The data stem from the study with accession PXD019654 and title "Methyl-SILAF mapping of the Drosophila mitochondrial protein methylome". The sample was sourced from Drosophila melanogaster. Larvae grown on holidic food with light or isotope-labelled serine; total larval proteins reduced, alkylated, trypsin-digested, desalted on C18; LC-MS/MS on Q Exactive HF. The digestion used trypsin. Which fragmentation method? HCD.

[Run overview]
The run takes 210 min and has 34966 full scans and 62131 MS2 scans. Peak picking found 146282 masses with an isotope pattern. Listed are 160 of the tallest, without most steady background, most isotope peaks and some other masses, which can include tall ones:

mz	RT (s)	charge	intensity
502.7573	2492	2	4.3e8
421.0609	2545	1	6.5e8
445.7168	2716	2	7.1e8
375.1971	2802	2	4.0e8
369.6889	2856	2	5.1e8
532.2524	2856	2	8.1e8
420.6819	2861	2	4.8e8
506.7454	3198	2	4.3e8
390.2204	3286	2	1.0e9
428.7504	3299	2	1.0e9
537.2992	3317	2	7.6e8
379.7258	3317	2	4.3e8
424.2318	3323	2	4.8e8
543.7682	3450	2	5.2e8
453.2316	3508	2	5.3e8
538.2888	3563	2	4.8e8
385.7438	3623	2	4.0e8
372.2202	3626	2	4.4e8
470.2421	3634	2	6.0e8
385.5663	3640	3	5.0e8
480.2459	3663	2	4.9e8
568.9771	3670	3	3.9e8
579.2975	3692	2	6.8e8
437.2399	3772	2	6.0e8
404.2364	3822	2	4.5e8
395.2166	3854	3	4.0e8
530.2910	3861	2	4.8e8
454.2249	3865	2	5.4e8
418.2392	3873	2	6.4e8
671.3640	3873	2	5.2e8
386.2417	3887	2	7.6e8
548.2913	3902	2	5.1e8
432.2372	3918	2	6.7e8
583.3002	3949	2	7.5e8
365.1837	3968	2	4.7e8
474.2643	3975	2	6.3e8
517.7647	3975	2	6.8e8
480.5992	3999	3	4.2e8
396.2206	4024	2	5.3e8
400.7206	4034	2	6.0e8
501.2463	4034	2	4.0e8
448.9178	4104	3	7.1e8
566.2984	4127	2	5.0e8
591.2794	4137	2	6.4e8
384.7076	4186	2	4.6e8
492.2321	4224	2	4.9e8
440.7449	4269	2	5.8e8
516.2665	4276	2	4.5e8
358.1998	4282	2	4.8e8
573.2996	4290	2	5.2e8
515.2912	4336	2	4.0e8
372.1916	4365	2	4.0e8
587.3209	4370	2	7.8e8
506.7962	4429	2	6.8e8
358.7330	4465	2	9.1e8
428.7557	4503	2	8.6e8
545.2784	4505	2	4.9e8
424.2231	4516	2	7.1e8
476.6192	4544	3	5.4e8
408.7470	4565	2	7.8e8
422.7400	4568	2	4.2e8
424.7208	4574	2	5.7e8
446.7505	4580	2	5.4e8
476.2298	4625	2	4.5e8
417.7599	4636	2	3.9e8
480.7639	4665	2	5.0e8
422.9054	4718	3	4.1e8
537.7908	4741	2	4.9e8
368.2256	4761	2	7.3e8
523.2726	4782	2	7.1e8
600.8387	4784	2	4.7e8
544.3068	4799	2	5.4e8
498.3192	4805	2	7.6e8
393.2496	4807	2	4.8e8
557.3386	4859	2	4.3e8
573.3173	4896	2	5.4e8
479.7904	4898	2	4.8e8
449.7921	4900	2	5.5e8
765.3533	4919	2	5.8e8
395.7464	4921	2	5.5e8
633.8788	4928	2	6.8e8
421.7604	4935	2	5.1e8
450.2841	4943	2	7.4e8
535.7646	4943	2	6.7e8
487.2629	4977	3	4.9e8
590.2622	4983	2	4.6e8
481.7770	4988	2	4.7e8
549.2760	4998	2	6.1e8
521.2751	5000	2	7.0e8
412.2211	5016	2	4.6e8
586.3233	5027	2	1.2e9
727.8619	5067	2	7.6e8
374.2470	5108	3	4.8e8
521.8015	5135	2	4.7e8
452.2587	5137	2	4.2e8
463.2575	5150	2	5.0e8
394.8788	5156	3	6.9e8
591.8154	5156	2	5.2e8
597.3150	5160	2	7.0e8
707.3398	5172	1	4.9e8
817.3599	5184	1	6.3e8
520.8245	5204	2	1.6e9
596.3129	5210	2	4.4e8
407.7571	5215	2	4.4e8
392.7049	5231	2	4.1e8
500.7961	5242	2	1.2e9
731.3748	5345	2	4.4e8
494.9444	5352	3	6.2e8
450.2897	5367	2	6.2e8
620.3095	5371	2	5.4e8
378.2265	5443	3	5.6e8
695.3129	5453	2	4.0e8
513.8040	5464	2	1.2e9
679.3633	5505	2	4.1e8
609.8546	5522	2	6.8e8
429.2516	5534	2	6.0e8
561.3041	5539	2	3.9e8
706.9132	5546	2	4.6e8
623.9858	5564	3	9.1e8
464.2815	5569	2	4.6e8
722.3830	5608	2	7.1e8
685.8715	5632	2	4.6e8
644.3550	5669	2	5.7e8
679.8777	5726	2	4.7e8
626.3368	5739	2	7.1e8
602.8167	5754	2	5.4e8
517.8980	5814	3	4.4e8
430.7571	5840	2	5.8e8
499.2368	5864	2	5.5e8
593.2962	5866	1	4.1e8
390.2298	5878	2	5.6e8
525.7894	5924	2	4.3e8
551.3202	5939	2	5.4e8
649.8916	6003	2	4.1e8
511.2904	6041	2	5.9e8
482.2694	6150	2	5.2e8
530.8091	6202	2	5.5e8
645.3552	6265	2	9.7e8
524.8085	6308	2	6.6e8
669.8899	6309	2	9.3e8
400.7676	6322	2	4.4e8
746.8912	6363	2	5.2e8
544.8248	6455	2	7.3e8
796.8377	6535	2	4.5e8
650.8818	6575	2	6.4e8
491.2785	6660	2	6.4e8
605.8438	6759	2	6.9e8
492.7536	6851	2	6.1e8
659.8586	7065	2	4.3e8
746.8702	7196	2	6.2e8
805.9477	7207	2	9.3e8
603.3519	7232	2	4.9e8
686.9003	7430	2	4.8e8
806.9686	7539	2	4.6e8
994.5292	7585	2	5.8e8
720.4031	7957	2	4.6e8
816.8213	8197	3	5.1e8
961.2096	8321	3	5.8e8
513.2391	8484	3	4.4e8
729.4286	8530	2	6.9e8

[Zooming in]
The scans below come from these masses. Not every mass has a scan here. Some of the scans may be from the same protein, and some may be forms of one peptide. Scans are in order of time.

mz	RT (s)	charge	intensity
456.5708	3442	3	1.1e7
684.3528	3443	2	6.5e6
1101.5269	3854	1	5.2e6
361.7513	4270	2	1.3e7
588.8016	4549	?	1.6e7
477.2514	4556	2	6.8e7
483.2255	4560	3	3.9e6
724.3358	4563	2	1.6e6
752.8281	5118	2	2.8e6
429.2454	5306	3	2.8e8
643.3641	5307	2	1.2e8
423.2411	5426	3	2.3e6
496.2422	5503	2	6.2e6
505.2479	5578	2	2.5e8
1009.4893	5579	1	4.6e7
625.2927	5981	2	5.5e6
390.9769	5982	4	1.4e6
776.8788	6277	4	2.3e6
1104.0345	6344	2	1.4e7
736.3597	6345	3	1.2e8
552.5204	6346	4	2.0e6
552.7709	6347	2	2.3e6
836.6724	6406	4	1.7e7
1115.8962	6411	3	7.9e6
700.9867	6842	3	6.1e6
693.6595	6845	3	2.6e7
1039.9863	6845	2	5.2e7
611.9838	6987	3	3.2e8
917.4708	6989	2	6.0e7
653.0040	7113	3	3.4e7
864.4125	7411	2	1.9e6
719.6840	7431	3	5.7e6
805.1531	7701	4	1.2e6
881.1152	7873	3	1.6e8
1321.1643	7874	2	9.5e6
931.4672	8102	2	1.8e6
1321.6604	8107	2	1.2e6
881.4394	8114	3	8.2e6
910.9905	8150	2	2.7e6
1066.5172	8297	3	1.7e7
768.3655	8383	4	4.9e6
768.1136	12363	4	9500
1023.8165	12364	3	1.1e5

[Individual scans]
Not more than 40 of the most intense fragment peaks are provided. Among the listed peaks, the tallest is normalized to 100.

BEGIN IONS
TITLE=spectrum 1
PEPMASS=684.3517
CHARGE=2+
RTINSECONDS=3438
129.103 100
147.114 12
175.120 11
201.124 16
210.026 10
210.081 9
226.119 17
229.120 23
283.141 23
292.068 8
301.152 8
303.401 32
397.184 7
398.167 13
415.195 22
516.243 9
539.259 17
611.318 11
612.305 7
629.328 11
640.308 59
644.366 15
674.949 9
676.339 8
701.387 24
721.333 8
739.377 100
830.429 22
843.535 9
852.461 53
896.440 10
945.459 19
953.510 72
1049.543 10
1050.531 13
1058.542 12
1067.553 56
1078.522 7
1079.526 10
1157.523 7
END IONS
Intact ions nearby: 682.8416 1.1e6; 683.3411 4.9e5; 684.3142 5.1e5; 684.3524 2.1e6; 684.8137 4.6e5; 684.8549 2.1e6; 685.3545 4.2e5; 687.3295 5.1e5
Labelled peaks: y1 = 175.120; y4 = 539.259; y5 = 640.308; y6 = 739.377; y7 = 852.461; y8 = 953.510; y9 = 1067.553; b3 = 301.152; b4 = 415.195; b5 = 516.243; b6 = 629.328; y9-H2O = 1049.543; y9-NH3 = 1050.531; b3-H2O = 283.141; b4-H2O = 397.184; b4-NH3 = 398.167; b6-H2O = 611.318; b6-NH3 = 612.305; internal VT = 201.124
Interpretation: GDKNTIVTSYNR
Confidence: almost certain, 99%

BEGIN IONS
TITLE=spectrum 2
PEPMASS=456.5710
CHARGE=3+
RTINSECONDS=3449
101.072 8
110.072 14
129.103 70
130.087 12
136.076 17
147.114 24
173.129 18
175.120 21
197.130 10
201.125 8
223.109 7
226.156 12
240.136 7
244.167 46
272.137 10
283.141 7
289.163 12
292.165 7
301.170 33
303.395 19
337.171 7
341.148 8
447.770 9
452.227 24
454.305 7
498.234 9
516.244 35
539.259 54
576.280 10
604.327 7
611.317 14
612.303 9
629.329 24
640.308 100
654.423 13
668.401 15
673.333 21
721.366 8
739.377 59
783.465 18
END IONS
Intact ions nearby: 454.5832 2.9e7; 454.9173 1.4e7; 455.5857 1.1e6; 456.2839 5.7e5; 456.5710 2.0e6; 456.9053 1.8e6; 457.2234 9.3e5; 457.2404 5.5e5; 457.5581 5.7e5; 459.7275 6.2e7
The same neutral mass as scan 1, in a different charge state and at about the same time. The peaks in common include that scan's b5, b6, y1, y4, y5 and y6.
Labelled peaks: y1 = 175.120; y2 = 289.163; y3 = 452.227; y4 = 539.259; y5 = 640.308; y6 = 739.377; b5 = 516.244; b6 = 629.329; y2-NH3 = 272.137; y6-H2O = 721.366; b3-H2O = 283.141; b5-H2O = 498.234; b6-H2O = 611.317; b6-NH3 = 612.303; internal VT-CO = 173.129; internal VT = 201.125; Imm-Y = 136.076
Interpretation: GDKNTIVTSYNR
Confidence: almost certain, 99%

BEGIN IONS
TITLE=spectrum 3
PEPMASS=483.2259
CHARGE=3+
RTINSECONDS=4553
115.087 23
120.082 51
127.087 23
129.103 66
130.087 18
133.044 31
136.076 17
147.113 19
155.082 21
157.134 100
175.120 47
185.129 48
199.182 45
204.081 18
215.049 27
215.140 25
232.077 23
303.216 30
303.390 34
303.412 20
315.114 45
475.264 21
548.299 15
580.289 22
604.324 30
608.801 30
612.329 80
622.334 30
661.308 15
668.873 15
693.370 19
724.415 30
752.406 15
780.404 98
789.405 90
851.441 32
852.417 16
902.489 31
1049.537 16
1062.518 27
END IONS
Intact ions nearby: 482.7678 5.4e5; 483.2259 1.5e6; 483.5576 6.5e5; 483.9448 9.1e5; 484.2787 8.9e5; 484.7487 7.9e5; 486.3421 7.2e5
Labelled peaks: y1 = 147.113; y2 = 303.216; y4 = 604.324; y6 = 789.405; y7 = 902.489; y8 = 1062.518; y9^2 = 580.289; y10^2 = 608.801; b2 = 232.077; y1-H2O = 129.103; y1-NH3 = 130.087; a2 = 204.081; internal C(cam)GP = 315.114; Imm-C(cam) = 133.044
Interpretation: AC(cam)GPC(cam)IGQWDRK
Confidence: almost certain, 99%

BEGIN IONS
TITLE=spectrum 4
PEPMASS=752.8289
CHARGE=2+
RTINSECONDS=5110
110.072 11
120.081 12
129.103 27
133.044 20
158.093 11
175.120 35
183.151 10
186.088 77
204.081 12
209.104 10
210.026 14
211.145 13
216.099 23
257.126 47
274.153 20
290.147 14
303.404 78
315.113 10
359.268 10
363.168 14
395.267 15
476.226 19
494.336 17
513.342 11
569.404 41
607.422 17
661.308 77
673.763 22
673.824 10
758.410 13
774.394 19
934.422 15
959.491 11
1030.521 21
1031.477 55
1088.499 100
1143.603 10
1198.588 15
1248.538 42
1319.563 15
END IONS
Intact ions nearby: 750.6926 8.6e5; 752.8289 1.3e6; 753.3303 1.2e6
Labelled peaks: y1 = 175.120; y2 = 290.147; y3 = 476.226; y5 = 661.308; y6 = 774.394; y7 = 934.422; y8 = 1031.477; y9 = 1088.499; y10 = 1248.538; y11 = 1319.563; b2 = 186.088; b3 = 257.126; a2 = 158.093; internal C(cam)GP = 315.113; Imm-C(cam) = 133.044
Interpretation: ANAC(cam)GPC(cam)IGQWDR
Confidence: almost certain, 99%

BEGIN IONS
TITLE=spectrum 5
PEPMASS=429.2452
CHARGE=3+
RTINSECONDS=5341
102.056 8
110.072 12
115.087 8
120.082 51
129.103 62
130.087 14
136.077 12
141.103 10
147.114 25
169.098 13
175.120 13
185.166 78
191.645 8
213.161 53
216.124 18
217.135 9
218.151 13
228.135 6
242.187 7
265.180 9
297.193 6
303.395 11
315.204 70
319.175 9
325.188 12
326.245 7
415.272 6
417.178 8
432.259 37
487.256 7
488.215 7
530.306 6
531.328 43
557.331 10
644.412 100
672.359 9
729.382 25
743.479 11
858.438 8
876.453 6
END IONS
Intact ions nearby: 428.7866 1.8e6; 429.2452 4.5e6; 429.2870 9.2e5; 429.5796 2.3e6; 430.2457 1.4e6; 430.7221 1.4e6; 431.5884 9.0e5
Labelled peaks: y1 = 147.114; y2 = 218.151; y3 = 315.204; y5 = 557.331; y6 = 672.359; y8 = 876.453; y9^2 = 487.256; b2 = 242.187; b8 = 858.438; y1-H2O = 129.103; y1-NH3 = 130.087; y3-H2O = 297.193; internal PFGD = 417.178; Imm-E = 102.056; Imm-F = 120.082
Interpretation: LKAPFGDELPAK
Confidence: almost certain, 99%
Probably mixed in: IVIVLSGR (2+), giving y1 = 175.120; b2 = 213.161; y3 = 319.175; b3 = 326.245; y4 = 432.259; y5 = 531.328; y6 = 644.412; y7 = 743.479

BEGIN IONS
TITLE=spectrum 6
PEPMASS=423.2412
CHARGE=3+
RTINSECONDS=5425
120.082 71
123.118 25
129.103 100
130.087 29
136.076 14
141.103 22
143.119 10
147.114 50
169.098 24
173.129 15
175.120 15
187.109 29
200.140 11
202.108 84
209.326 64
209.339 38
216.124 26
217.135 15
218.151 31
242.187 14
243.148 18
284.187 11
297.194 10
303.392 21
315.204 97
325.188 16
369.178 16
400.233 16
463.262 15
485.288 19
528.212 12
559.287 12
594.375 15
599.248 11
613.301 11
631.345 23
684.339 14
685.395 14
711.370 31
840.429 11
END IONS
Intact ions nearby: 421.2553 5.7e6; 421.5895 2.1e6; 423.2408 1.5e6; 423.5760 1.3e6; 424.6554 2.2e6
Against scan 5, the neutral mass is about 18.01 Da lighter. The peaks in common include scan 5's b2, y1, y2 and y3. Shifted by that mass: scan 5's b8 to 840.429.
Labelled peaks: y1 = 147.114; y2 = 218.151; y3 = 315.204; b2 = 242.187; b8 = 840.429; y1-H2O = 129.103; y1-NH3 = 130.087; y2-H2O = 200.140; y3-H2O = 297.194; internal PFGD(-h2o)E = 528.212; Imm-F = 120.082
Interpretation: LKAPFGD(-h2o)ELPAK
Confidence: more likely than not, 65%
Next best: LKAPFGDE(-h2o)LPAK (less likely, 20%); anything else (less likely, 15%)

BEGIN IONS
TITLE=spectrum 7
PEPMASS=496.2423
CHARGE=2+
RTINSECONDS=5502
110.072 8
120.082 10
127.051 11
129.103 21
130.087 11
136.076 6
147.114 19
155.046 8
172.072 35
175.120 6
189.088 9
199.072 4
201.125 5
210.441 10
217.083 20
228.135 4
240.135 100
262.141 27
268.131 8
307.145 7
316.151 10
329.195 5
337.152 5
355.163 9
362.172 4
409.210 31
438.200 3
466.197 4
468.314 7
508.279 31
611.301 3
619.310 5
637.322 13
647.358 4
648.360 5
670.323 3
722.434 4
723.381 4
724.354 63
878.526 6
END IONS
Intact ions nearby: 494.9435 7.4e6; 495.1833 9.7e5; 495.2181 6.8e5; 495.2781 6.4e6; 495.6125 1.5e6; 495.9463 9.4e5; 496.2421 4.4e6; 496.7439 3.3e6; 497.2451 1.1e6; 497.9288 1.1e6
Labelled peaks: y1 = 147.114; y2 = 262.141; y3 = 409.210; y4 = 508.279; y5 = 637.322; y6 = 724.354; b2 = 155.046; b3 = 268.131; b4 = 355.163; y1-H2O = 129.103; y1-NH3 = 130.087; y5-H2O = 619.310; b4-H2O = 337.152; b5-H2O = 466.197; a2 = 127.051; a3 = 240.135; internal SE-CO = 189.088; internal SE-H2O = 199.072; internal IS = 201.125; internal SE = 217.083; internal SEV = 316.151; internal VFD = 362.172; Imm-F = 120.082
Interpretation: D(-h2o)GISEVFDK
Confidence: highly likely, 90%

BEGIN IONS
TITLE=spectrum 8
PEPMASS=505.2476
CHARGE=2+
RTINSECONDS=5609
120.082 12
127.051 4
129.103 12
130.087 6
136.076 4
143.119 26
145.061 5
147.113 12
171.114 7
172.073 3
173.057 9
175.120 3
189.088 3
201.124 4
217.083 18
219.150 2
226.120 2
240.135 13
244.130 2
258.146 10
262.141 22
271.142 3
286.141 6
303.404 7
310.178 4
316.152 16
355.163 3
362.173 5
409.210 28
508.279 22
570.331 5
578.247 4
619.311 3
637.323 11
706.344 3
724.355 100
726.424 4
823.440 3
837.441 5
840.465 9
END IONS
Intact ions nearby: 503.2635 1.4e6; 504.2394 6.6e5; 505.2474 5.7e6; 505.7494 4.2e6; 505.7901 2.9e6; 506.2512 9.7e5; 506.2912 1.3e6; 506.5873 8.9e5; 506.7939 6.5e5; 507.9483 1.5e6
Against scan 7, this peptide measures about 18.01 Da heavier. Shared peaks include scan 7's y1, y2, y3, y4, y5 and y6. Shifted by that mass: scan 7's b2 to 173.057, b3 to 286.141.
Labelled peaks: y1 = 147.113; y2 = 262.141; y3 = 409.210; y4 = 508.279; y5 = 637.323; y6 = 724.355; y7 = 837.441; b2 = 173.057; b3 = 286.141; y1-H2O = 129.103; y1-NH3 = 130.087; y2-H2O = 244.130; y5-H2O = 619.311; y6-H2O = 706.344; b4-H2O = 355.163; a2 = 145.061; a3 = 258.146; internal GI-CO = 143.119; internal GI = 171.114; internal SE-CO = 189.088; internal IS = 201.124; internal SE = 217.083; internal SEV = 316.152; internal VFD = 362.173; Imm-F = 120.082
Interpretation: DGISEVFDK
Confidence: almost certain, 99%

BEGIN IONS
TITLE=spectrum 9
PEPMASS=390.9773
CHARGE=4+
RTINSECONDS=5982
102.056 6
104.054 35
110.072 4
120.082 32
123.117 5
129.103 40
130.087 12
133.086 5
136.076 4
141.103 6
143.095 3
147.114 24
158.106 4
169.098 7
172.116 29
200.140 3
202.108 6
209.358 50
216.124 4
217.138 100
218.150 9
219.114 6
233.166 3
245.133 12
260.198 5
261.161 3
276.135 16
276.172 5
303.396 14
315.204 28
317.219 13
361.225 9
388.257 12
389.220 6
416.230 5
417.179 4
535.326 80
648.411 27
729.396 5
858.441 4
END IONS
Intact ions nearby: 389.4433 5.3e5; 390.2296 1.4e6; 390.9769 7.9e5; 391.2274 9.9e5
Against scan 5, this peptide measures about 275.17 Da heavier. Recurring here: scan 5's y1, y2 and y3.
Labelled peaks: y1 = 147.114; y2 = 218.150; y3 = 315.204; y3^2 = 158.106; b2 = 276.172; b11^3 = 416.230; y1-H2O = 129.103; y1-NH3 = 130.087; y2-H2O = 200.140; y8-H2O = 858.441; Imm-E = 102.056; Imm-F = 120.082
Interpretation: FKLKAPFGDELPAK
Confidence: highly likely, 90%
Probably mixed in: MIFAGLK (2+), giving b2 = 245.133; y2 = 260.198; y3 = 317.219; y4 = 388.257; y5 = 535.326; y6 = 648.411

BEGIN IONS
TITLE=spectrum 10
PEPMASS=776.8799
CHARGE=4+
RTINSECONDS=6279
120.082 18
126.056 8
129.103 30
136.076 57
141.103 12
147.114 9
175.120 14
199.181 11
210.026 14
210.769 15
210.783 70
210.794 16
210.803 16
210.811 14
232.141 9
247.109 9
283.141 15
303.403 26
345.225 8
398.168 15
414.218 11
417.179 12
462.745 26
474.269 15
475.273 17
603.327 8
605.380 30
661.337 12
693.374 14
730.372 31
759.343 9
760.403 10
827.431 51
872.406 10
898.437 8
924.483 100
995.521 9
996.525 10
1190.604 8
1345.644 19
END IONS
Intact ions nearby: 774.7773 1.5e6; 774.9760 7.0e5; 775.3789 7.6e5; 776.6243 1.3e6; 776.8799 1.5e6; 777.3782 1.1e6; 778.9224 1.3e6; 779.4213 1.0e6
Labelled peaks: y1 = 147.114; y7 = 730.372; y8 = 827.431; y8^2 = 414.218; y9 = 924.483; y9^2 = 462.745; y10 = 995.521; b9 = 898.437; b13 = 1345.644; y1-H2O = 129.103; a2 = 141.103; internal PGQ = 283.141; internal DPGQ = 398.168; internal PFGD = 417.179; Imm-F = 120.082; Imm-Y = 136.076; y10 isotope = 996.525
Interpretation: APFGDELPAKGFDPGQDTYTAPPPSGENVK isolated at M+2
Confidence: about even, 60%
Next best: anything else (about even, 40%)

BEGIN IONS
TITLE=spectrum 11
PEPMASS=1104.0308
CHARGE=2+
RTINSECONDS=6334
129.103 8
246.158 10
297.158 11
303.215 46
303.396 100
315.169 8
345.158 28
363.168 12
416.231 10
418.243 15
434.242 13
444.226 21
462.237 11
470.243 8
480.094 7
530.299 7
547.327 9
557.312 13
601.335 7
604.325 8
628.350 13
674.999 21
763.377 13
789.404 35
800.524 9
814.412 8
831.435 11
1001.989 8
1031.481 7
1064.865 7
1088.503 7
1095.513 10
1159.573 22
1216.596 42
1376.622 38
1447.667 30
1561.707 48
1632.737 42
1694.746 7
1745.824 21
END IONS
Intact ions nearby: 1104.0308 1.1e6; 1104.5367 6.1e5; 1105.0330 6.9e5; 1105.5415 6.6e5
Against scan 3, this peptide measures about 759.39 Da heavier. Recurring here: that scan's y2, y4 and y6.
Labelled peaks: y2 = 303.215; y3 = 418.243; y4 = 604.325; y6 = 789.404; y9 = 1159.573; y10 = 1216.596; y11 = 1376.622; y12 = 1447.667; y13 = 1561.707; y14 = 1632.737; y15 = 1745.824; y18^2 = 1001.989; b4 = 363.168; b5 = 462.237; b9 = 831.435; y1-H2O = 129.103; b4-H2O = 345.158; b5-H2O = 444.226; b6-H2O = 557.312; b7-H2O = 628.350; b9-NH3 = 814.412; a5 = 434.242; prec-NH3^2 = 1095.513; internal GGTV = 315.169
Interpretation: FGGTVLANAC(cam)GPC(cam)IGQWDRK
Confidence: almost certain, 99%

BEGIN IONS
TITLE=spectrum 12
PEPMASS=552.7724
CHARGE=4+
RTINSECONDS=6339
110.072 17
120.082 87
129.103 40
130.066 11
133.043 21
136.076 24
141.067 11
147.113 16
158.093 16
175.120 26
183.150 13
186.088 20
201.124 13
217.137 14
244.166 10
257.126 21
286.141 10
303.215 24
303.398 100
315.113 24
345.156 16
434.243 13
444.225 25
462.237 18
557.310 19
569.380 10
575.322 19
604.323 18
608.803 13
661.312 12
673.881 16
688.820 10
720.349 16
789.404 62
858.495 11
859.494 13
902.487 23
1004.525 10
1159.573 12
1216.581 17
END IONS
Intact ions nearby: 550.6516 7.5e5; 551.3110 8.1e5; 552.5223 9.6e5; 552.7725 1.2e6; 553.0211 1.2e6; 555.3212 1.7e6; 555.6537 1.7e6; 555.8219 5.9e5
Labelled peaks: y1 = 147.113; y2 = 303.215; y4 = 604.323; y6 = 789.404; y7 = 902.487; y9 = 1159.573; y10 = 1216.581; y10^2 = 608.803; y11^2 = 688.820; b5 = 462.237; b6 = 575.322; y1-H2O = 129.103; b4-H2O = 345.156; b5-H2O = 444.225; b6-H2O = 557.310; a5 = 434.243; internal AN-CO = 158.093; internal AN = 186.088; internal TV = 201.124; internal ANA = 257.126; internal C(cam)GP = 315.113; Imm-F = 120.082; Imm-C(cam) = 133.043
Interpretation: FGGTVLANAC(cam)GPC(cam)IGQWDRK isolated at M+1
Confidence: almost certain, 98%

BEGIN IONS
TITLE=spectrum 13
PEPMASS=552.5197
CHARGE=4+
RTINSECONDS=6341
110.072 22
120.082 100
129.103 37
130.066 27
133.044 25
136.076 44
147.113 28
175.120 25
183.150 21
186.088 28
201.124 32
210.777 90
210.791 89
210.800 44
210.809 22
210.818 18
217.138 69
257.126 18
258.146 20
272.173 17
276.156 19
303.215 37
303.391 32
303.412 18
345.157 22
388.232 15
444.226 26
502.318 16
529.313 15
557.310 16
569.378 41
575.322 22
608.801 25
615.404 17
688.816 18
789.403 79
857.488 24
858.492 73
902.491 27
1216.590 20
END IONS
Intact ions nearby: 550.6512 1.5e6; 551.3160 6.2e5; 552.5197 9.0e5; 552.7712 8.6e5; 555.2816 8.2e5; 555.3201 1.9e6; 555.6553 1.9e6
The same neutral mass as scan 11, at another charge and at about the same time. The peaks in common include that scan's y2, y6 and y10.
Labelled peaks: y1 = 147.113; y2 = 303.215; y6 = 789.403; y7 = 902.491; y10 = 1216.590; y10^2 = 608.801; y11^2 = 688.816; b6 = 575.322; y1-H2O = 129.103; b4-H2O = 345.157; b5-H2O = 444.226; b6-H2O = 557.310; internal ANA = 257.126; internal GTV = 258.146; Imm-F = 120.082; Imm-C(cam) = 133.044
Interpretation: FGGTVLANAC(cam)GPC(cam)IGQWDRK
Confidence: highly likely, 90%

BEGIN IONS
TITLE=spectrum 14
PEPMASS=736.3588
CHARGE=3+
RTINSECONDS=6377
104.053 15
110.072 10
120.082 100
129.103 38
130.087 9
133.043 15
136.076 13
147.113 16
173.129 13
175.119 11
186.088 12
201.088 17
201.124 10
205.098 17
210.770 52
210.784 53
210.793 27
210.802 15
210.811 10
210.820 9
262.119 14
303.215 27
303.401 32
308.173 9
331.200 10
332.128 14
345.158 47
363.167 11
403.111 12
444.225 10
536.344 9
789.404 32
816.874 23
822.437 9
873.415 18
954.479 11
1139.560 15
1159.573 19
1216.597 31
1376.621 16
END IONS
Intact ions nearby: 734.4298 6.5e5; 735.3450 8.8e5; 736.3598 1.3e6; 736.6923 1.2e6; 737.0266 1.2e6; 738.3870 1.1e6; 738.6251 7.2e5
The same neutral mass as scan 13, in a different charge state. The peaks in common include scan 13's y1, y2, y6 and y10.
Labelled peaks: y1 = 147.113; y2 = 303.215; y6 = 789.404; y9 = 1159.573; y10 = 1216.597; y11 = 1376.621; y14^2 = 816.874; y15^2 = 873.415; b2 = 205.098; b3 = 262.119; b4 = 363.167; y1-H2O = 129.103; y1-NH3 = 130.087; b4-H2O = 345.158; b5-H2O = 444.225; internal TV-CO = 173.129; internal AN = 186.088; internal TV = 201.124; Imm-F = 120.082; Imm-C(cam) = 133.043
Interpretation: FGGTVLANAC(cam)GPC(cam)IGQWDRK
Confidence: almost certain, 99%

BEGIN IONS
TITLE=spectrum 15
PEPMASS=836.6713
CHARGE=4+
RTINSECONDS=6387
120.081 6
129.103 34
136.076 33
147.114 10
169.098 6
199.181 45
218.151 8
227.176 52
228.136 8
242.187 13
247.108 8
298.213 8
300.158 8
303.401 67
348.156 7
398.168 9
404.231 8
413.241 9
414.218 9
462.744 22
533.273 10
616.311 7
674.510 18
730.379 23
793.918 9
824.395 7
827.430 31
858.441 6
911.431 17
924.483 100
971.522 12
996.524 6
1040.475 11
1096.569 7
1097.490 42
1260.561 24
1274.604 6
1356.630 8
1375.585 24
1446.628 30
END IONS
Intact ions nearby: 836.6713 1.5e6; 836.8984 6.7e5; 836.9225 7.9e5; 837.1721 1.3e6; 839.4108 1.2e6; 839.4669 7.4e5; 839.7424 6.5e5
Compared with scan 5, the neutral mass is about 2057.94 Da heavier. Shared peaks include scan 5's b2, b8 and y1.
Labelled peaks: y1 = 147.114; y7 = 730.379; y8 = 827.430; y8^2 = 414.218; y9 = 924.483; y9^2 = 462.744; y11 = 1096.569; b2 = 242.187; b8 = 858.441; b9 = 971.522; b15^2 = 793.918; y1-H2O = 129.103; internal DPGQ = 398.168; internal PAKGFD = 616.311; Imm-F = 120.081; Imm-Y = 136.076
Interpretation: LKAPFGDELPAKGFDPGQDTYTAPPPSGENVK
Confidence: highly likely, 90%
Probably mixed in: LLADYGESYQEWAK (2+), giving y2 = 218.151; b2 = 227.176; b3 = 298.213; y3 = 404.231; b4 = 413.241; y4 = 533.273; y6 = 824.395; y7 = 911.431; y8 = 1040.475; y9 = 1097.490; y10 = 1260.561; y11 = 1375.585; y12 = 1446.628

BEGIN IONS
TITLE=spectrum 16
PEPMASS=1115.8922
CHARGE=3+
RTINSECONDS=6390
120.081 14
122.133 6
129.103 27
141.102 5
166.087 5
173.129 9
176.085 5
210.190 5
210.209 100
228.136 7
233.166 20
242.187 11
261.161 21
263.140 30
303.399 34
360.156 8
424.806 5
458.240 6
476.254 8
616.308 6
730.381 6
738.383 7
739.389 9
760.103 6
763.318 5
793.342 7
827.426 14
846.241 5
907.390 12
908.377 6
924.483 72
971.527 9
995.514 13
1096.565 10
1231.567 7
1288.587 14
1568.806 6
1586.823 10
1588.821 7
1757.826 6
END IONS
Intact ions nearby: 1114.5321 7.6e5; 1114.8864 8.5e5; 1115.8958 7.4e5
Labelled peaks: y7 = 730.381; y8 = 827.426; y9 = 924.483; y10 = 995.514; y11 = 1096.565; y17 = 1757.826; b2 = 242.187; b9 = 971.527; b15 = 1586.823; y1-H2O = 129.103; b15-H2O = 1568.806; internal FDP = 360.156; internal PAKGFD = 616.308; Imm-F = 120.081
Interpretation: LKAPFGDELPAKGFDPGQDTYTAPPPSGENVK isolated at M+2
Confidence: highly likely, 85%
Next best: anything else (less likely, 15%)

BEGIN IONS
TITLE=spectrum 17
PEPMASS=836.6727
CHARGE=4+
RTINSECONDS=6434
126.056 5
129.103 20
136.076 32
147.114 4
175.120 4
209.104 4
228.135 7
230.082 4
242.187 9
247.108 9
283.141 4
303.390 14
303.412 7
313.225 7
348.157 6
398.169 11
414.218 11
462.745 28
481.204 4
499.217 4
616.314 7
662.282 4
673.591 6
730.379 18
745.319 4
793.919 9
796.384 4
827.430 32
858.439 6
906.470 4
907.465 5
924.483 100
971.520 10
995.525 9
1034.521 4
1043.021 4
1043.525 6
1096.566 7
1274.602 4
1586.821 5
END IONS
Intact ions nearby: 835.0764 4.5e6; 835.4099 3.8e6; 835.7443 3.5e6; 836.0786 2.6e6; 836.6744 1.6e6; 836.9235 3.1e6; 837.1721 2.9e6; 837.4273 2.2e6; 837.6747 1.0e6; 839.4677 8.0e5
Same precursor as scan 15. The peaks in common include scan 15's b15^2, y1, y7, y8, y8^2, y9, y9^2 and y11.
Labelled peaks: y1 = 147.114; y7 = 730.379; y8 = 827.430; y8^2 = 414.218; y9 = 924.483; y9^2 = 462.745; y10 = 995.525; y11 = 1096.566; b2 = 242.187; b3 = 313.225; b8 = 858.439; b9 = 971.520; b15 = 1586.821; b15^2 = 793.919; b20^2 = 1043.021; y1-H2O = 129.103; y9-H2O = 906.470; y9-NH3 = 907.465; internal PGQ = 283.141; internal DPGQ = 398.169; internal PGQDT = 499.217; internal PAKGFD = 616.314; internal PGQDTY = 662.282; Imm-Y = 136.076; b20^2 isotope = 1043.525
Interpretation: LKAPFGDELPAKGFDPGQDTYTAPPPSGENVK
Confidence: highly likely, 90%

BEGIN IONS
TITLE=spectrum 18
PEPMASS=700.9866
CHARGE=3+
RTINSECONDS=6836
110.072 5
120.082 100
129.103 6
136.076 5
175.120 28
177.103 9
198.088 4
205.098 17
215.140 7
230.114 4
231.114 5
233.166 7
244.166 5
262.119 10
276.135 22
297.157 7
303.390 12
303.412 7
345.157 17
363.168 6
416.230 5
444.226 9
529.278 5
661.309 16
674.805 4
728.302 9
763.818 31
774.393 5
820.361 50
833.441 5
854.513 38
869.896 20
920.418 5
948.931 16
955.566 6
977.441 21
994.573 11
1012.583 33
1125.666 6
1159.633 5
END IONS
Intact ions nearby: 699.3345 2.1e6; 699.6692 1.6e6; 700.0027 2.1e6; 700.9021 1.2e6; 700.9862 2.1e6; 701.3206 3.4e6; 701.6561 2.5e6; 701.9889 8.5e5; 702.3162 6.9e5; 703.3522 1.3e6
Labelled peaks: no ion series assigned
Interpretation: not identified

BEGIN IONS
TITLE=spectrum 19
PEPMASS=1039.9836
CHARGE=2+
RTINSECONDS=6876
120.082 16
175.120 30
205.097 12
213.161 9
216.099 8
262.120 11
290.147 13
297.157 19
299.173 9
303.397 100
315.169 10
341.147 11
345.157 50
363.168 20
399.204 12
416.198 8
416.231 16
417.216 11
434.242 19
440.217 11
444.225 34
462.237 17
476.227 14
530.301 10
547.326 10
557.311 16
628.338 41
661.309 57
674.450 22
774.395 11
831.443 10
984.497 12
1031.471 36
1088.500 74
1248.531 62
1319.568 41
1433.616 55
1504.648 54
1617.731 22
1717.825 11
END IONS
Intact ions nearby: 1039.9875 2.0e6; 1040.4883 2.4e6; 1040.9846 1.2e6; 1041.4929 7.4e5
Compared with scan 11, this peptide measures about 128.09 Da lighter. The peaks in common include scan 11's b4, b5 and b9. Moved by the same mass: that scan's y2 to 175.120 (y1 here), y3 to 290.147 (y2 here), y4 to 476.227 (y3 here), y6 to 661.309 (y5 here), y9 to 1031.471 (y8 here).
Labelled peaks: y1 = 175.120; y2 = 290.147; y3 = 476.227; y5 = 661.309; y6 = 774.395; y8 = 1031.471; y9 = 1088.500; y10 = 1248.531; y11 = 1319.568; y12 = 1433.616; y13 = 1504.648; y14 = 1617.731; b2 = 205.097; b3 = 262.120; b4 = 363.168; b5 = 462.237; b9 = 831.443; b4-H2O = 345.157; b5-H2O = 444.225; b6-H2O = 557.311; a5 = 434.242; internal VL = 213.161; internal GGT = 216.099; internal LAN = 299.173; internal GGTV = 315.169; Imm-F = 120.082
Interpretation: FGGTVLANAC(cam)GPC(cam)IGQWDR
Confidence: almost certain, 99%

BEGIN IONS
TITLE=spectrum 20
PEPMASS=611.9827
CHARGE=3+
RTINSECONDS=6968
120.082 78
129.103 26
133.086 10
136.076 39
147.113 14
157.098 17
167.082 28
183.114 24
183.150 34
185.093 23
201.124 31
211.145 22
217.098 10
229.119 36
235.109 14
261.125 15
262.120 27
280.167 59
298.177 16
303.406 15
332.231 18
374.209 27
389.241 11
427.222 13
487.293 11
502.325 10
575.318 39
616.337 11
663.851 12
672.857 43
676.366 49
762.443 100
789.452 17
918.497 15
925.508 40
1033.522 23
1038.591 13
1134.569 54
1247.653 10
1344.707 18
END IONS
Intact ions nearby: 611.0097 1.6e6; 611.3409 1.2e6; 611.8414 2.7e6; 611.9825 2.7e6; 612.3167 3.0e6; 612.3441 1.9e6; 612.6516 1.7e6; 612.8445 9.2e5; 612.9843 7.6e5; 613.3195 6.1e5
Labelled peaks: y1 = 147.113; y3 = 332.231; y6 = 575.318; y7 = 676.366; y8 = 789.452; y9 = 918.497; y10 = 1033.522; y11 = 1134.569; y12 = 1247.653; y13 = 1344.707; y13^2 = 672.857; b2 = 229.119; y1-H2O = 129.103; y13-H2O^2 = 663.851; a2 = 201.124; internal PL-CO = 183.150; internal PL = 211.145; internal FN = 262.120; internal PLTD = 427.222; Imm-F = 120.082
Interpretation: LDFNPLTDELTGADGKK
Confidence: almost certain, 99%

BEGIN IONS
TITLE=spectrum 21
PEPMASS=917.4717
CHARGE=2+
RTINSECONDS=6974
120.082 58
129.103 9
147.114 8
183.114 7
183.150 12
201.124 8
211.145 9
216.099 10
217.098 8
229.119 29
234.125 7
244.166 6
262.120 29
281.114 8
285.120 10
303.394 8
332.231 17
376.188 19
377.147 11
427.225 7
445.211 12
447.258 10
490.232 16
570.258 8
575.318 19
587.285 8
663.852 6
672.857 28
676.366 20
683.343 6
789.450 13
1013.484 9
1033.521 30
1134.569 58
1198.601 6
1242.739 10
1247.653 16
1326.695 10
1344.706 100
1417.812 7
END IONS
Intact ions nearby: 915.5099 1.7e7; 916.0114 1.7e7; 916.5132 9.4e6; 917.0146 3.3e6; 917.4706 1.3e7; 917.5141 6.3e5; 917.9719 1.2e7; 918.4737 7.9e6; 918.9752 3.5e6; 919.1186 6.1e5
Same neutral mass as scan 20, at another charge and at about the same time. Shared peaks include that scan's y6, y7, y8, y10, y11, y12, y13 and y13^2.
Labelled peaks: y1 = 147.114; y3 = 332.231; y4 = 447.258; y6 = 575.318; y7 = 676.366; y8 = 789.450; y10 = 1033.521; y11 = 1134.569; y12 = 1247.653; y13 = 1344.706; y13^2 = 672.857; b2 = 229.119; b3 = 376.188; b4 = 490.232; b5 = 587.285; y1-H2O = 129.103; y13-H2O = 1326.695; y13-H2O^2 = 663.852; b5-NH3 = 570.258; b6-NH3 = 683.343; a2 = 201.124; internal PL-CO = 183.150; internal PL = 211.145; internal FN-CO = 234.125; internal FN = 262.120; internal DFN = 377.147; Imm-F = 120.082
Interpretation: LDFNPLTDELTGADGKK
Confidence: almost certain, 99%

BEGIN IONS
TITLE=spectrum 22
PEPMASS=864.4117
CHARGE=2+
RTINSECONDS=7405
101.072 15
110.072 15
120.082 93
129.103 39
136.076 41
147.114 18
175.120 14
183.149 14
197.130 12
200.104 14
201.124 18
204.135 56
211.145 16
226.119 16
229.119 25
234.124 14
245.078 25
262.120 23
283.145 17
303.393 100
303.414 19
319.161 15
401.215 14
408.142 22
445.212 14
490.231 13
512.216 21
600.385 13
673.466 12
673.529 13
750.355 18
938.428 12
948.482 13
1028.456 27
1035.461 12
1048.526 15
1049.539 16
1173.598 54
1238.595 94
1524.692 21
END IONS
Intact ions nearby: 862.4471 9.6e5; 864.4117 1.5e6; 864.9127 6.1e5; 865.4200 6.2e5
Labelled peaks: y1 = 147.114; y2 = 204.135; y3 = 319.161; y10 = 1028.456; y12 = 1238.595; y14^2 = 750.355; b2 = 229.119; b4 = 490.231; b8 = 938.428; b14 = 1524.692; y1-H2O = 129.103; a2 = 201.124; internal PL-CO = 183.149; internal PL = 211.145; internal FN-CO = 234.124; internal FN = 262.120; Imm-F = 120.082
Interpretation: LDFNPLTDELTGADGK with a sodium ion in place of a proton (+21.982 Da) (unlocalised)
Confidence: about even, 40%
Next best: anything else (about even, 60%)

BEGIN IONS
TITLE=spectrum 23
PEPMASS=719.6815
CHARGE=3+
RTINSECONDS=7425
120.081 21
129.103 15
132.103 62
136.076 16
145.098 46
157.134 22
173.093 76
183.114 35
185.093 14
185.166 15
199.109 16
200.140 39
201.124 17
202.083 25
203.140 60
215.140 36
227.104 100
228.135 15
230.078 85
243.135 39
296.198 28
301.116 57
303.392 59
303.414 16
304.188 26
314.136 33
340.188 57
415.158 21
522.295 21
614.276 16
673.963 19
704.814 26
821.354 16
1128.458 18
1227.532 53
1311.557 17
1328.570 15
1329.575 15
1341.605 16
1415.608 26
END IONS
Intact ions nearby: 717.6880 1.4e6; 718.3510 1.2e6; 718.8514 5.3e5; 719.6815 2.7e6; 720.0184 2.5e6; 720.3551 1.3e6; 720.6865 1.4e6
Labelled peaks: y1 = 132.103; y2 = 203.140; y3 = 304.188; b2 = 230.078; b3 = 301.116; b4 = 415.158; b8 = 821.354; b10 = 1128.458; b11 = 1227.532; b12 = 1328.570; b13 = 1415.608; b12-NH3 = 1311.557; a2 = 202.083; internal SPE = 314.136; internal PEL = 340.188; Imm-F = 120.081; b12 isotope = 1329.575
Interpretation: NDANPATHC(cam)FVTSPELVTAL
Confidence: almost certain, 99%

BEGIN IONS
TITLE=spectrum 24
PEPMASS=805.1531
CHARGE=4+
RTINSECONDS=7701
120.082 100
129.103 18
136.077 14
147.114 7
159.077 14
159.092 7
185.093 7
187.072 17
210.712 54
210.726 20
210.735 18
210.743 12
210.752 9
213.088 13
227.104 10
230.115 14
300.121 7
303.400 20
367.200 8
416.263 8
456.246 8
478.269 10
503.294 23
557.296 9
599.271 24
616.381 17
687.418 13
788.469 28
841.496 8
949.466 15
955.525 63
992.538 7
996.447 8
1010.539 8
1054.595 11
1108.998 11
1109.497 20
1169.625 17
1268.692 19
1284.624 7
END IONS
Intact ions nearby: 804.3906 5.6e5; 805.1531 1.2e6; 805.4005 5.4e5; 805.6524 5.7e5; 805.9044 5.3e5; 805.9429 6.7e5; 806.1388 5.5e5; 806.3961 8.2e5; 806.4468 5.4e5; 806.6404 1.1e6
Labelled peaks: y4 = 416.263; y5 = 503.294; y6 = 616.381; y7 = 687.418; y8 = 788.469; b18^2 = 996.447; b20^2 = 1109.497; Imm-F = 120.082
Interpretation: N(deam)FTGRNDANPATHC(cam)FVTSPELVTALSIAGR
Confidence: less likely, 25%
Next best: NFTGRNDAN(deam)PATHC(cam)FVTSPELVTALSIAGR (less likely, 15%); NFTGRN(deam)DANPATHC(cam)FVTSPELVTALSIAGR (less likely, 15%); anything else (about even, 45%)

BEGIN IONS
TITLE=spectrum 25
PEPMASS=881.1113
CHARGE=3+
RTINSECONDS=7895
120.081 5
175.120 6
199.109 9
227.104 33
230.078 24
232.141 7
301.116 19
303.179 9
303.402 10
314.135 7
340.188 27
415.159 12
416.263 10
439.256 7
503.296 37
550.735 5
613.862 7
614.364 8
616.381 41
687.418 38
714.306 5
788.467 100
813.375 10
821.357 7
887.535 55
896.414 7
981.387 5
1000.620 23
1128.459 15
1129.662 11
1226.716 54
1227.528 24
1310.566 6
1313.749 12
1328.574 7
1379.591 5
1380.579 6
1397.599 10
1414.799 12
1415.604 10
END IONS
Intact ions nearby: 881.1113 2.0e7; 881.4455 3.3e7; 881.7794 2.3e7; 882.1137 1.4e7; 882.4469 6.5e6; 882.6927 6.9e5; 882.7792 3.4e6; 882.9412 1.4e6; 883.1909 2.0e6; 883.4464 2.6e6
Against scan 23, the neutral mass is about 484.29 Da heavier. The peaks in common include scan 23's b2, b3, b4, b8, b10, b11, b12 and b13. Shifted by that mass: that scan's y1 to 616.381 (y6 here), y2 to 687.418 (y7 here), y3 to 788.467 (y8 here).
Labelled peaks: y1 = 175.120; y2 = 232.141; y3 = 303.179; y4 = 416.263; y5 = 503.296; y6 = 616.381; y7 = 687.418; y8 = 788.467; y9 = 887.535; y10 = 1000.620; y11 = 1129.662; y12 = 1226.716; y12^2 = 613.862; y13 = 1313.749; y14 = 1414.799; b2 = 230.078; b3 = 301.116; b4 = 415.159; b8 = 821.357; b9 = 981.387; b10 = 1128.459; b11 = 1227.528; b12 = 1328.574; b13 = 1415.604; b12-H2O = 1310.566; b13-H2O = 1397.599; internal PE-CO = 199.109; internal PE = 227.104; internal SPE = 314.135; internal PEL = 340.188; internal PELV = 439.256; internal PATHC(cam)F = 714.306; Imm-F = 120.081; y12^2 isotope = 614.364
Interpretation: NDANPATHC(cam)FVTSPELVTALSIAGR
Confidence: almost certain, 99%

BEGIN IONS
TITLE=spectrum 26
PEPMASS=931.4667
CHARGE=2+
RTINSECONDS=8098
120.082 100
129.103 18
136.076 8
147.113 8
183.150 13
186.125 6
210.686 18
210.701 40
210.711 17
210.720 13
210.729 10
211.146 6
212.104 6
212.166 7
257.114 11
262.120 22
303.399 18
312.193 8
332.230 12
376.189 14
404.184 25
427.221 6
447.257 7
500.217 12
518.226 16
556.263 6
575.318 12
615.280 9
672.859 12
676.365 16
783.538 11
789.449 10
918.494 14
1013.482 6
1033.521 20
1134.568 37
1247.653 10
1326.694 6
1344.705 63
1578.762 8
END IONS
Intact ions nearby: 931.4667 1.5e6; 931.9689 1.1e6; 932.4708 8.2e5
Relative to scan 21, this peptide measures about 27.99 Da heavier. Shared peaks include that scan's y6, y7, y8, y10, y11, y12, y13 and y13^2. Moved by the same mass: scan 21's b2 to 257.114, b3 to 404.184, b4 to 518.226, b5 to 615.280.
Labelled peaks: y1 = 147.113; y3 = 332.230; y4 = 447.257; y6 = 575.318; y7 = 676.365; y8 = 789.449; y9 = 918.494; y10 = 1033.521; y11 = 1134.568; y12 = 1247.653; y13 = 1344.705; y13^2 = 672.859; b2 = 257.114; b3 = 404.184; b4 = 518.226; b5 = 615.280; y1-H2O = 129.103; y13-H2O = 1326.694; b4-H2O = 500.217; a3 = 376.189; internal PL-CO = 183.150; internal GK = 186.125; internal PL = 211.146; internal NP = 212.104; internal FN = 262.120; internal PLT = 312.193; internal PLTD = 427.221; internal PLTDE = 556.263; Imm-F = 120.082
Interpretation: (fo)-LDFNPLTDELTGADGKK
Confidence: highly likely, 85%
Next best: anything else (less likely, 15%)

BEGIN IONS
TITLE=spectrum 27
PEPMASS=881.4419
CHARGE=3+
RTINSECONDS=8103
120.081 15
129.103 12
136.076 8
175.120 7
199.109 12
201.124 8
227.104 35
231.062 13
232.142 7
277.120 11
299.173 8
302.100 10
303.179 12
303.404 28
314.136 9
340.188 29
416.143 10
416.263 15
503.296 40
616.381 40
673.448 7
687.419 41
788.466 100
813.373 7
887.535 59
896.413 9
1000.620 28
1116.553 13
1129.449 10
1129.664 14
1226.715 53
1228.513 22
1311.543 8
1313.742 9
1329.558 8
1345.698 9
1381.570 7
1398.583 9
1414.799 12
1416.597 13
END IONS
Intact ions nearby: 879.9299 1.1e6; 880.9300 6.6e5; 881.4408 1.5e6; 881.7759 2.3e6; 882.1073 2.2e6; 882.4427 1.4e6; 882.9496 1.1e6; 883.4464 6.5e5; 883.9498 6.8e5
Compared with scan 25, the neutral mass is about 0.99 Da heavier. Shared peaks include scan 25's y7, y8, y9, y10, y11, y12, y13 and y14. Moved by the same mass: that scan's b3 to 302.100, b4 to 416.143, b10 to 1129.449, b11 to 1228.513, b12 to 1329.558.
Labelled peaks: y1 = 175.120; y2 = 232.142; y3 = 303.179; y4 = 416.263; y5 = 503.296; y6 = 616.381; y7 = 687.419; y8 = 788.466; y9 = 887.535; y10 = 1000.620; y11 = 1129.664; y12 = 1226.715; y13 = 1313.742; y14 = 1414.799; b2 = 231.062; b3 = 302.100; b4 = 416.143; b10 = 1129.449; b11 = 1228.513; b12 = 1329.558; b13 = 1416.597; b12-H2O = 1311.543; b13-H2O = 1398.583; internal PE-CO = 199.109; internal VT = 201.124; internal PE = 227.104; internal SPE = 314.136; internal PEL = 340.188; Imm-F = 120.081
Interpretation: N(deam)DANPATHC(cam)FVTSPELVTALSIAGR
Confidence: almost certain, 98%

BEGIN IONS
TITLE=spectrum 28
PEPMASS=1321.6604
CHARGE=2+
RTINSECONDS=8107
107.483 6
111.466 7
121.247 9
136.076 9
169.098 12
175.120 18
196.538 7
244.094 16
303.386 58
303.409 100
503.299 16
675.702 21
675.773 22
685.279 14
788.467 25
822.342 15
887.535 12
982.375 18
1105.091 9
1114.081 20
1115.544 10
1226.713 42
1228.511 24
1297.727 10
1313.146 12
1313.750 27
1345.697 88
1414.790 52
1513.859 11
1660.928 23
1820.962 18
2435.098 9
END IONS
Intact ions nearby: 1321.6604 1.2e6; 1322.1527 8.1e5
The same neutral mass as scan 27, in a different charge state and at about the same time. Shared peaks include scan 27's b11, y1, y5, y8, y9, y12, y13 and y14.
Labelled peaks: y1 = 175.120; y5 = 503.299; y8 = 788.467; y9 = 887.535; y12 = 1226.713; y13 = 1313.750; y14 = 1414.790; y15 = 1513.859; y16 = 1660.928; y17 = 1820.962; y21^2 = 1114.081; b7 = 685.279; b8 = 822.342; b9 = 982.375; b11 = 1228.511; y21-H2O^2 = 1105.091; prec-NH3^2 = 1313.146; internal PA = 169.098
Interpretation: N(deam)DANPATHC(cam)FVTSPELVTALSIAGR
Confidence: more likely than not, 75%
Next best: NDAN(deam)PATHC(cam)FVTSPELVTALSIAGR (less likely, 20%)

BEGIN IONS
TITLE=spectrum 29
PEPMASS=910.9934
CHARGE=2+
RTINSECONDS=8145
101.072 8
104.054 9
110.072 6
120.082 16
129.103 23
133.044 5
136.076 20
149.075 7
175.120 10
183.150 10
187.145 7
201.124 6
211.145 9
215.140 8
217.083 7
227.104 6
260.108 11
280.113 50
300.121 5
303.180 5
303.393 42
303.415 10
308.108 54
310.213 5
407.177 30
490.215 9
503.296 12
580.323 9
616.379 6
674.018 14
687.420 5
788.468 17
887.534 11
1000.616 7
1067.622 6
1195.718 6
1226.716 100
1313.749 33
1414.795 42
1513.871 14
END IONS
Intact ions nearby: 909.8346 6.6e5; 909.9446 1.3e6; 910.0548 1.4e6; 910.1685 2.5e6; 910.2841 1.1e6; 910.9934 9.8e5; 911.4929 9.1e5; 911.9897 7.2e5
Against scan 25, this peptide measures about 820.34 Da lighter. Recurring here: that scan's y6, y7, y8, y9, y10, y12, y13 and y14.
Labelled peaks: y1 = 175.120; y3 = 303.180; y5 = 503.296; y6 = 616.379; y7 = 687.420; y8 = 788.468; y9 = 887.534; y10 = 1000.616; y12 = 1226.716; y13 = 1313.749; y14 = 1414.795; y15 = 1513.871; b2 = 308.108; b3 = 407.177; b4-H2O = 490.215; a1 = 133.044; a2 = 280.113; internal VT = 201.124; internal PE = 227.104; Imm-F = 120.082
Interpretation: C(cam)FVTSPELVTALSIAGR
Confidence: highly likely, 90%

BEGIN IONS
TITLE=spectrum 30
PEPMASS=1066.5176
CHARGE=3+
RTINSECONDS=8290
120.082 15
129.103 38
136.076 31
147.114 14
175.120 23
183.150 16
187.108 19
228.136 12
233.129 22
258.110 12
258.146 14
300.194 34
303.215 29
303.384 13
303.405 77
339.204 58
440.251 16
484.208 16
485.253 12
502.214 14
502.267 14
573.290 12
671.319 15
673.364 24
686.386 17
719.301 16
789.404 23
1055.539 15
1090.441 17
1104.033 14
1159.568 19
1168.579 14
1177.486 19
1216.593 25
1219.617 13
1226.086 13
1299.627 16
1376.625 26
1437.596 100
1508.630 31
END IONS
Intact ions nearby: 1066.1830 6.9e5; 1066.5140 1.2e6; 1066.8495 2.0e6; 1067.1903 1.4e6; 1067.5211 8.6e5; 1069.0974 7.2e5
Against scan 14, the neutral mass is about 990.48 Da heavier. The peaks in common include scan 14's y1, y2, y6, y9, y10 and y11.
Labelled peaks: y1 = 147.114; y2 = 303.215; y6 = 789.404; y9 = 1159.568; y10 = 1216.593; y11 = 1376.625; y20^2 = 1104.033; b5 = 502.214; y1-H2O = 129.103; b5-H2O = 484.208; a3 = 258.146; internal IGQW = 485.253; Imm-F = 120.082
Interpretation: DGISEVFDKFGGTVLANAC(cam)GPC(cam)IGQWDRK
Confidence: highly likely, 90%

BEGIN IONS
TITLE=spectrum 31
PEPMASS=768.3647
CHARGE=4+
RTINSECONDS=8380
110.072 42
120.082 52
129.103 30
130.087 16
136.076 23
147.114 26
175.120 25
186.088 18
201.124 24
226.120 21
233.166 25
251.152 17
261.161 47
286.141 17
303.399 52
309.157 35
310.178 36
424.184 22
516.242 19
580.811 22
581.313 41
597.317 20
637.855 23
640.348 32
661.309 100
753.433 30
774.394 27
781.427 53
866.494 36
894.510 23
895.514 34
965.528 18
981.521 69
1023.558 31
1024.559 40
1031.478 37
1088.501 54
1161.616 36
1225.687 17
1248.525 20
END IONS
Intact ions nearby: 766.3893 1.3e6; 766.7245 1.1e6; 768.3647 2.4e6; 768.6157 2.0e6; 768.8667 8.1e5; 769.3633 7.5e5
Labelled peaks: y1 = 175.120; y5 = 661.309; y6 = 774.394; y8 = 1031.478; y8^2 = 516.242; y9 = 1088.501; y10 = 1248.525; b3 = 286.141; Imm-F = 120.082
Interpretation: DGISEVFDKFGGTVLANAC(cam)GPC(cam)IGQWDR isolated at M+1
Confidence: highly likely, 85%
Next best: anything else (less likely, 15%)

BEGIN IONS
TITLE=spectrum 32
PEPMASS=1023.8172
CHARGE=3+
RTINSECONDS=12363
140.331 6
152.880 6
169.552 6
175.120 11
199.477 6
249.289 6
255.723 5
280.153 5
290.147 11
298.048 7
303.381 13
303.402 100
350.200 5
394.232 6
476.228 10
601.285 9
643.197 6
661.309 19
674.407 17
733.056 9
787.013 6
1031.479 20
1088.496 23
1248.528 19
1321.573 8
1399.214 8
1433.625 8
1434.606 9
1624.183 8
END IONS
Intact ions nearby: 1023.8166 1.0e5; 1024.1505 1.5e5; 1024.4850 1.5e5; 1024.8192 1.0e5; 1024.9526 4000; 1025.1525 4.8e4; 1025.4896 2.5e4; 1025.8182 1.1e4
Against scan 30, this peptide measures about 128.10 Da lighter. Moved by the same mass: that scan's y2 to 175.120 (y1 here), y6 to 661.309 (y5 here), y9 to 1031.479 (y8 here), y10 to 1088.496 (y9 here), y11 to 1248.528 (y10 here).
Labelled peaks: y1 = 175.120; y2 = 290.147; y3 = 476.228; y5 = 661.309; y8 = 1031.479; y9 = 1088.496; y10 = 1248.528; b6 = 601.285
Interpretation: DGISEVFDKFGGTVLANAC(cam)GPC(cam)IGQWDR
Confidence: highly likely, 90%

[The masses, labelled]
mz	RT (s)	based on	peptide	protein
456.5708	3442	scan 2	GDKNTIVTSYNR	mAcon1
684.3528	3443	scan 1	GDKNTIVTSYNR	mAcon1
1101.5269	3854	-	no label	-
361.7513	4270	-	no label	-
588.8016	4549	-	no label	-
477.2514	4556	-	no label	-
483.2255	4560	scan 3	AC(cam)GPC(cam)IGQWDRK	mAcon1
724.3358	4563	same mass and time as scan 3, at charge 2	AC(cam)GPC(cam)IGQWDRK	mAcon1
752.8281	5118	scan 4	ANAC(cam)GPC(cam)IGQWDR	mAcon1
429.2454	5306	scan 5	LKAPFGDELPAK	mAcon1
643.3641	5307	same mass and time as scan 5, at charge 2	LKAPFGDELPAK	mAcon1
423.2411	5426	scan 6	LKAPFGD(-h2o)ELPAK (site uncertain)	mAcon1
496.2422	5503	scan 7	D(-h2o)GISEVFDK	mAcon1
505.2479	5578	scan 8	DGISEVFDK	mAcon1
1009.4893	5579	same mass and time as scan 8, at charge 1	DGISEVFDK	mAcon1
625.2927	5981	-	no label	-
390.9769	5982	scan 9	FKLKAPFGDELPAK	mAcon1
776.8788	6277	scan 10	APFGDELPAKGFDPGQDTYTAPPPSGENVK isolated at M+2 (uncertain)	mAcon1, if the peptide is right
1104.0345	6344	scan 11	FGGTVLANAC(cam)GPC(cam)IGQWDRK	mAcon1
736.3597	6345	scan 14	FGGTVLANAC(cam)GPC(cam)IGQWDRK	mAcon1
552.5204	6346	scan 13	FGGTVLANAC(cam)GPC(cam)IGQWDRK	mAcon1
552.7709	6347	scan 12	FGGTVLANAC(cam)GPC(cam)IGQWDRK isolated at M+1	mAcon1
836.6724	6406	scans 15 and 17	LKAPFGDELPAKGFDPGQDTYTAPPPSGENVK	mAcon1
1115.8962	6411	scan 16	LKAPFGDELPAKGFDPGQDTYTAPPPSGENVK isolated at M+2	mAcon1
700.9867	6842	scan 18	no label	-
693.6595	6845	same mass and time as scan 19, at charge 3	FGGTVLANAC(cam)GPC(cam)IGQWDR	mAcon1
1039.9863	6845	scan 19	FGGTVLANAC(cam)GPC(cam)IGQWDR	mAcon1
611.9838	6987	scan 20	LDFNPLTDELTGADGKK	mAcon1
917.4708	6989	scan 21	LDFNPLTDELTGADGKK	mAcon1
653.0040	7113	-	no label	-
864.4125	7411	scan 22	LDFNPLTDELTGADGK plus a sodium ion in place of a proton (+21.982 Da), site not determined (only a guess)	mAcon1, if the peptide is right
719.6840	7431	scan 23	NDANPATHC(cam)FVTSPELVTAL	mAcon1
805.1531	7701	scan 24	N(deam)FTGRNDANPATHC(cam)FVTSPELVTALSIAGR (only a guess)	mAcon1, if the peptide is right
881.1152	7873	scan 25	NDANPATHC(cam)FVTSPELVTALSIAGR	mAcon1
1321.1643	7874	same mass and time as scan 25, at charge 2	NDANPATHC(cam)FVTSPELVTALSIAGR	mAcon1
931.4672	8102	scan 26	(fo)-LDFNPLTDELTGADGKK	mAcon1
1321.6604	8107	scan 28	N(deam)DANPATHC(cam)FVTSPELVTALSIAGR (site uncertain)	mAcon1
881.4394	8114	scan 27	N(deam)DANPATHC(cam)FVTSPELVTALSIAGR	mAcon1
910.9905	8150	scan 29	C(cam)FVTSPELVTALSIAGR	mAcon1
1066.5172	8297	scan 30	DGISEVFDKFGGTVLANAC(cam)GPC(cam)IGQWDRK	mAcon1
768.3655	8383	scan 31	DGISEVFDKFGGTVLANAC(cam)GPC(cam)IGQWDR isolated at M+1	mAcon1
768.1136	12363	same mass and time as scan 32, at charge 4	DGISEVFDKFGGTVLANAC(cam)GPC(cam)IGQWDR	mAcon1
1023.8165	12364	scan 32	DGISEVFDKFGGTVLANAC(cam)GPC(cam)IGQWDR	mAcon1

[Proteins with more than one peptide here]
- Scans 1, 2, 3, 4, 5, 6, 7, 8, 9, 11, 12, 13, 14, 15, 16, 17, 19, 20, 21, 23, 25, 26, 27, 28, 29, 30, 31 and 32: 15 peptides of Aconitate hydratase, mitochondrial (mAcon1, Q9VIE8). These scans cover residues 438-466, 471-482 and 488-563 of its 787 residues. Scans 10, 22 and 24 may belong here too.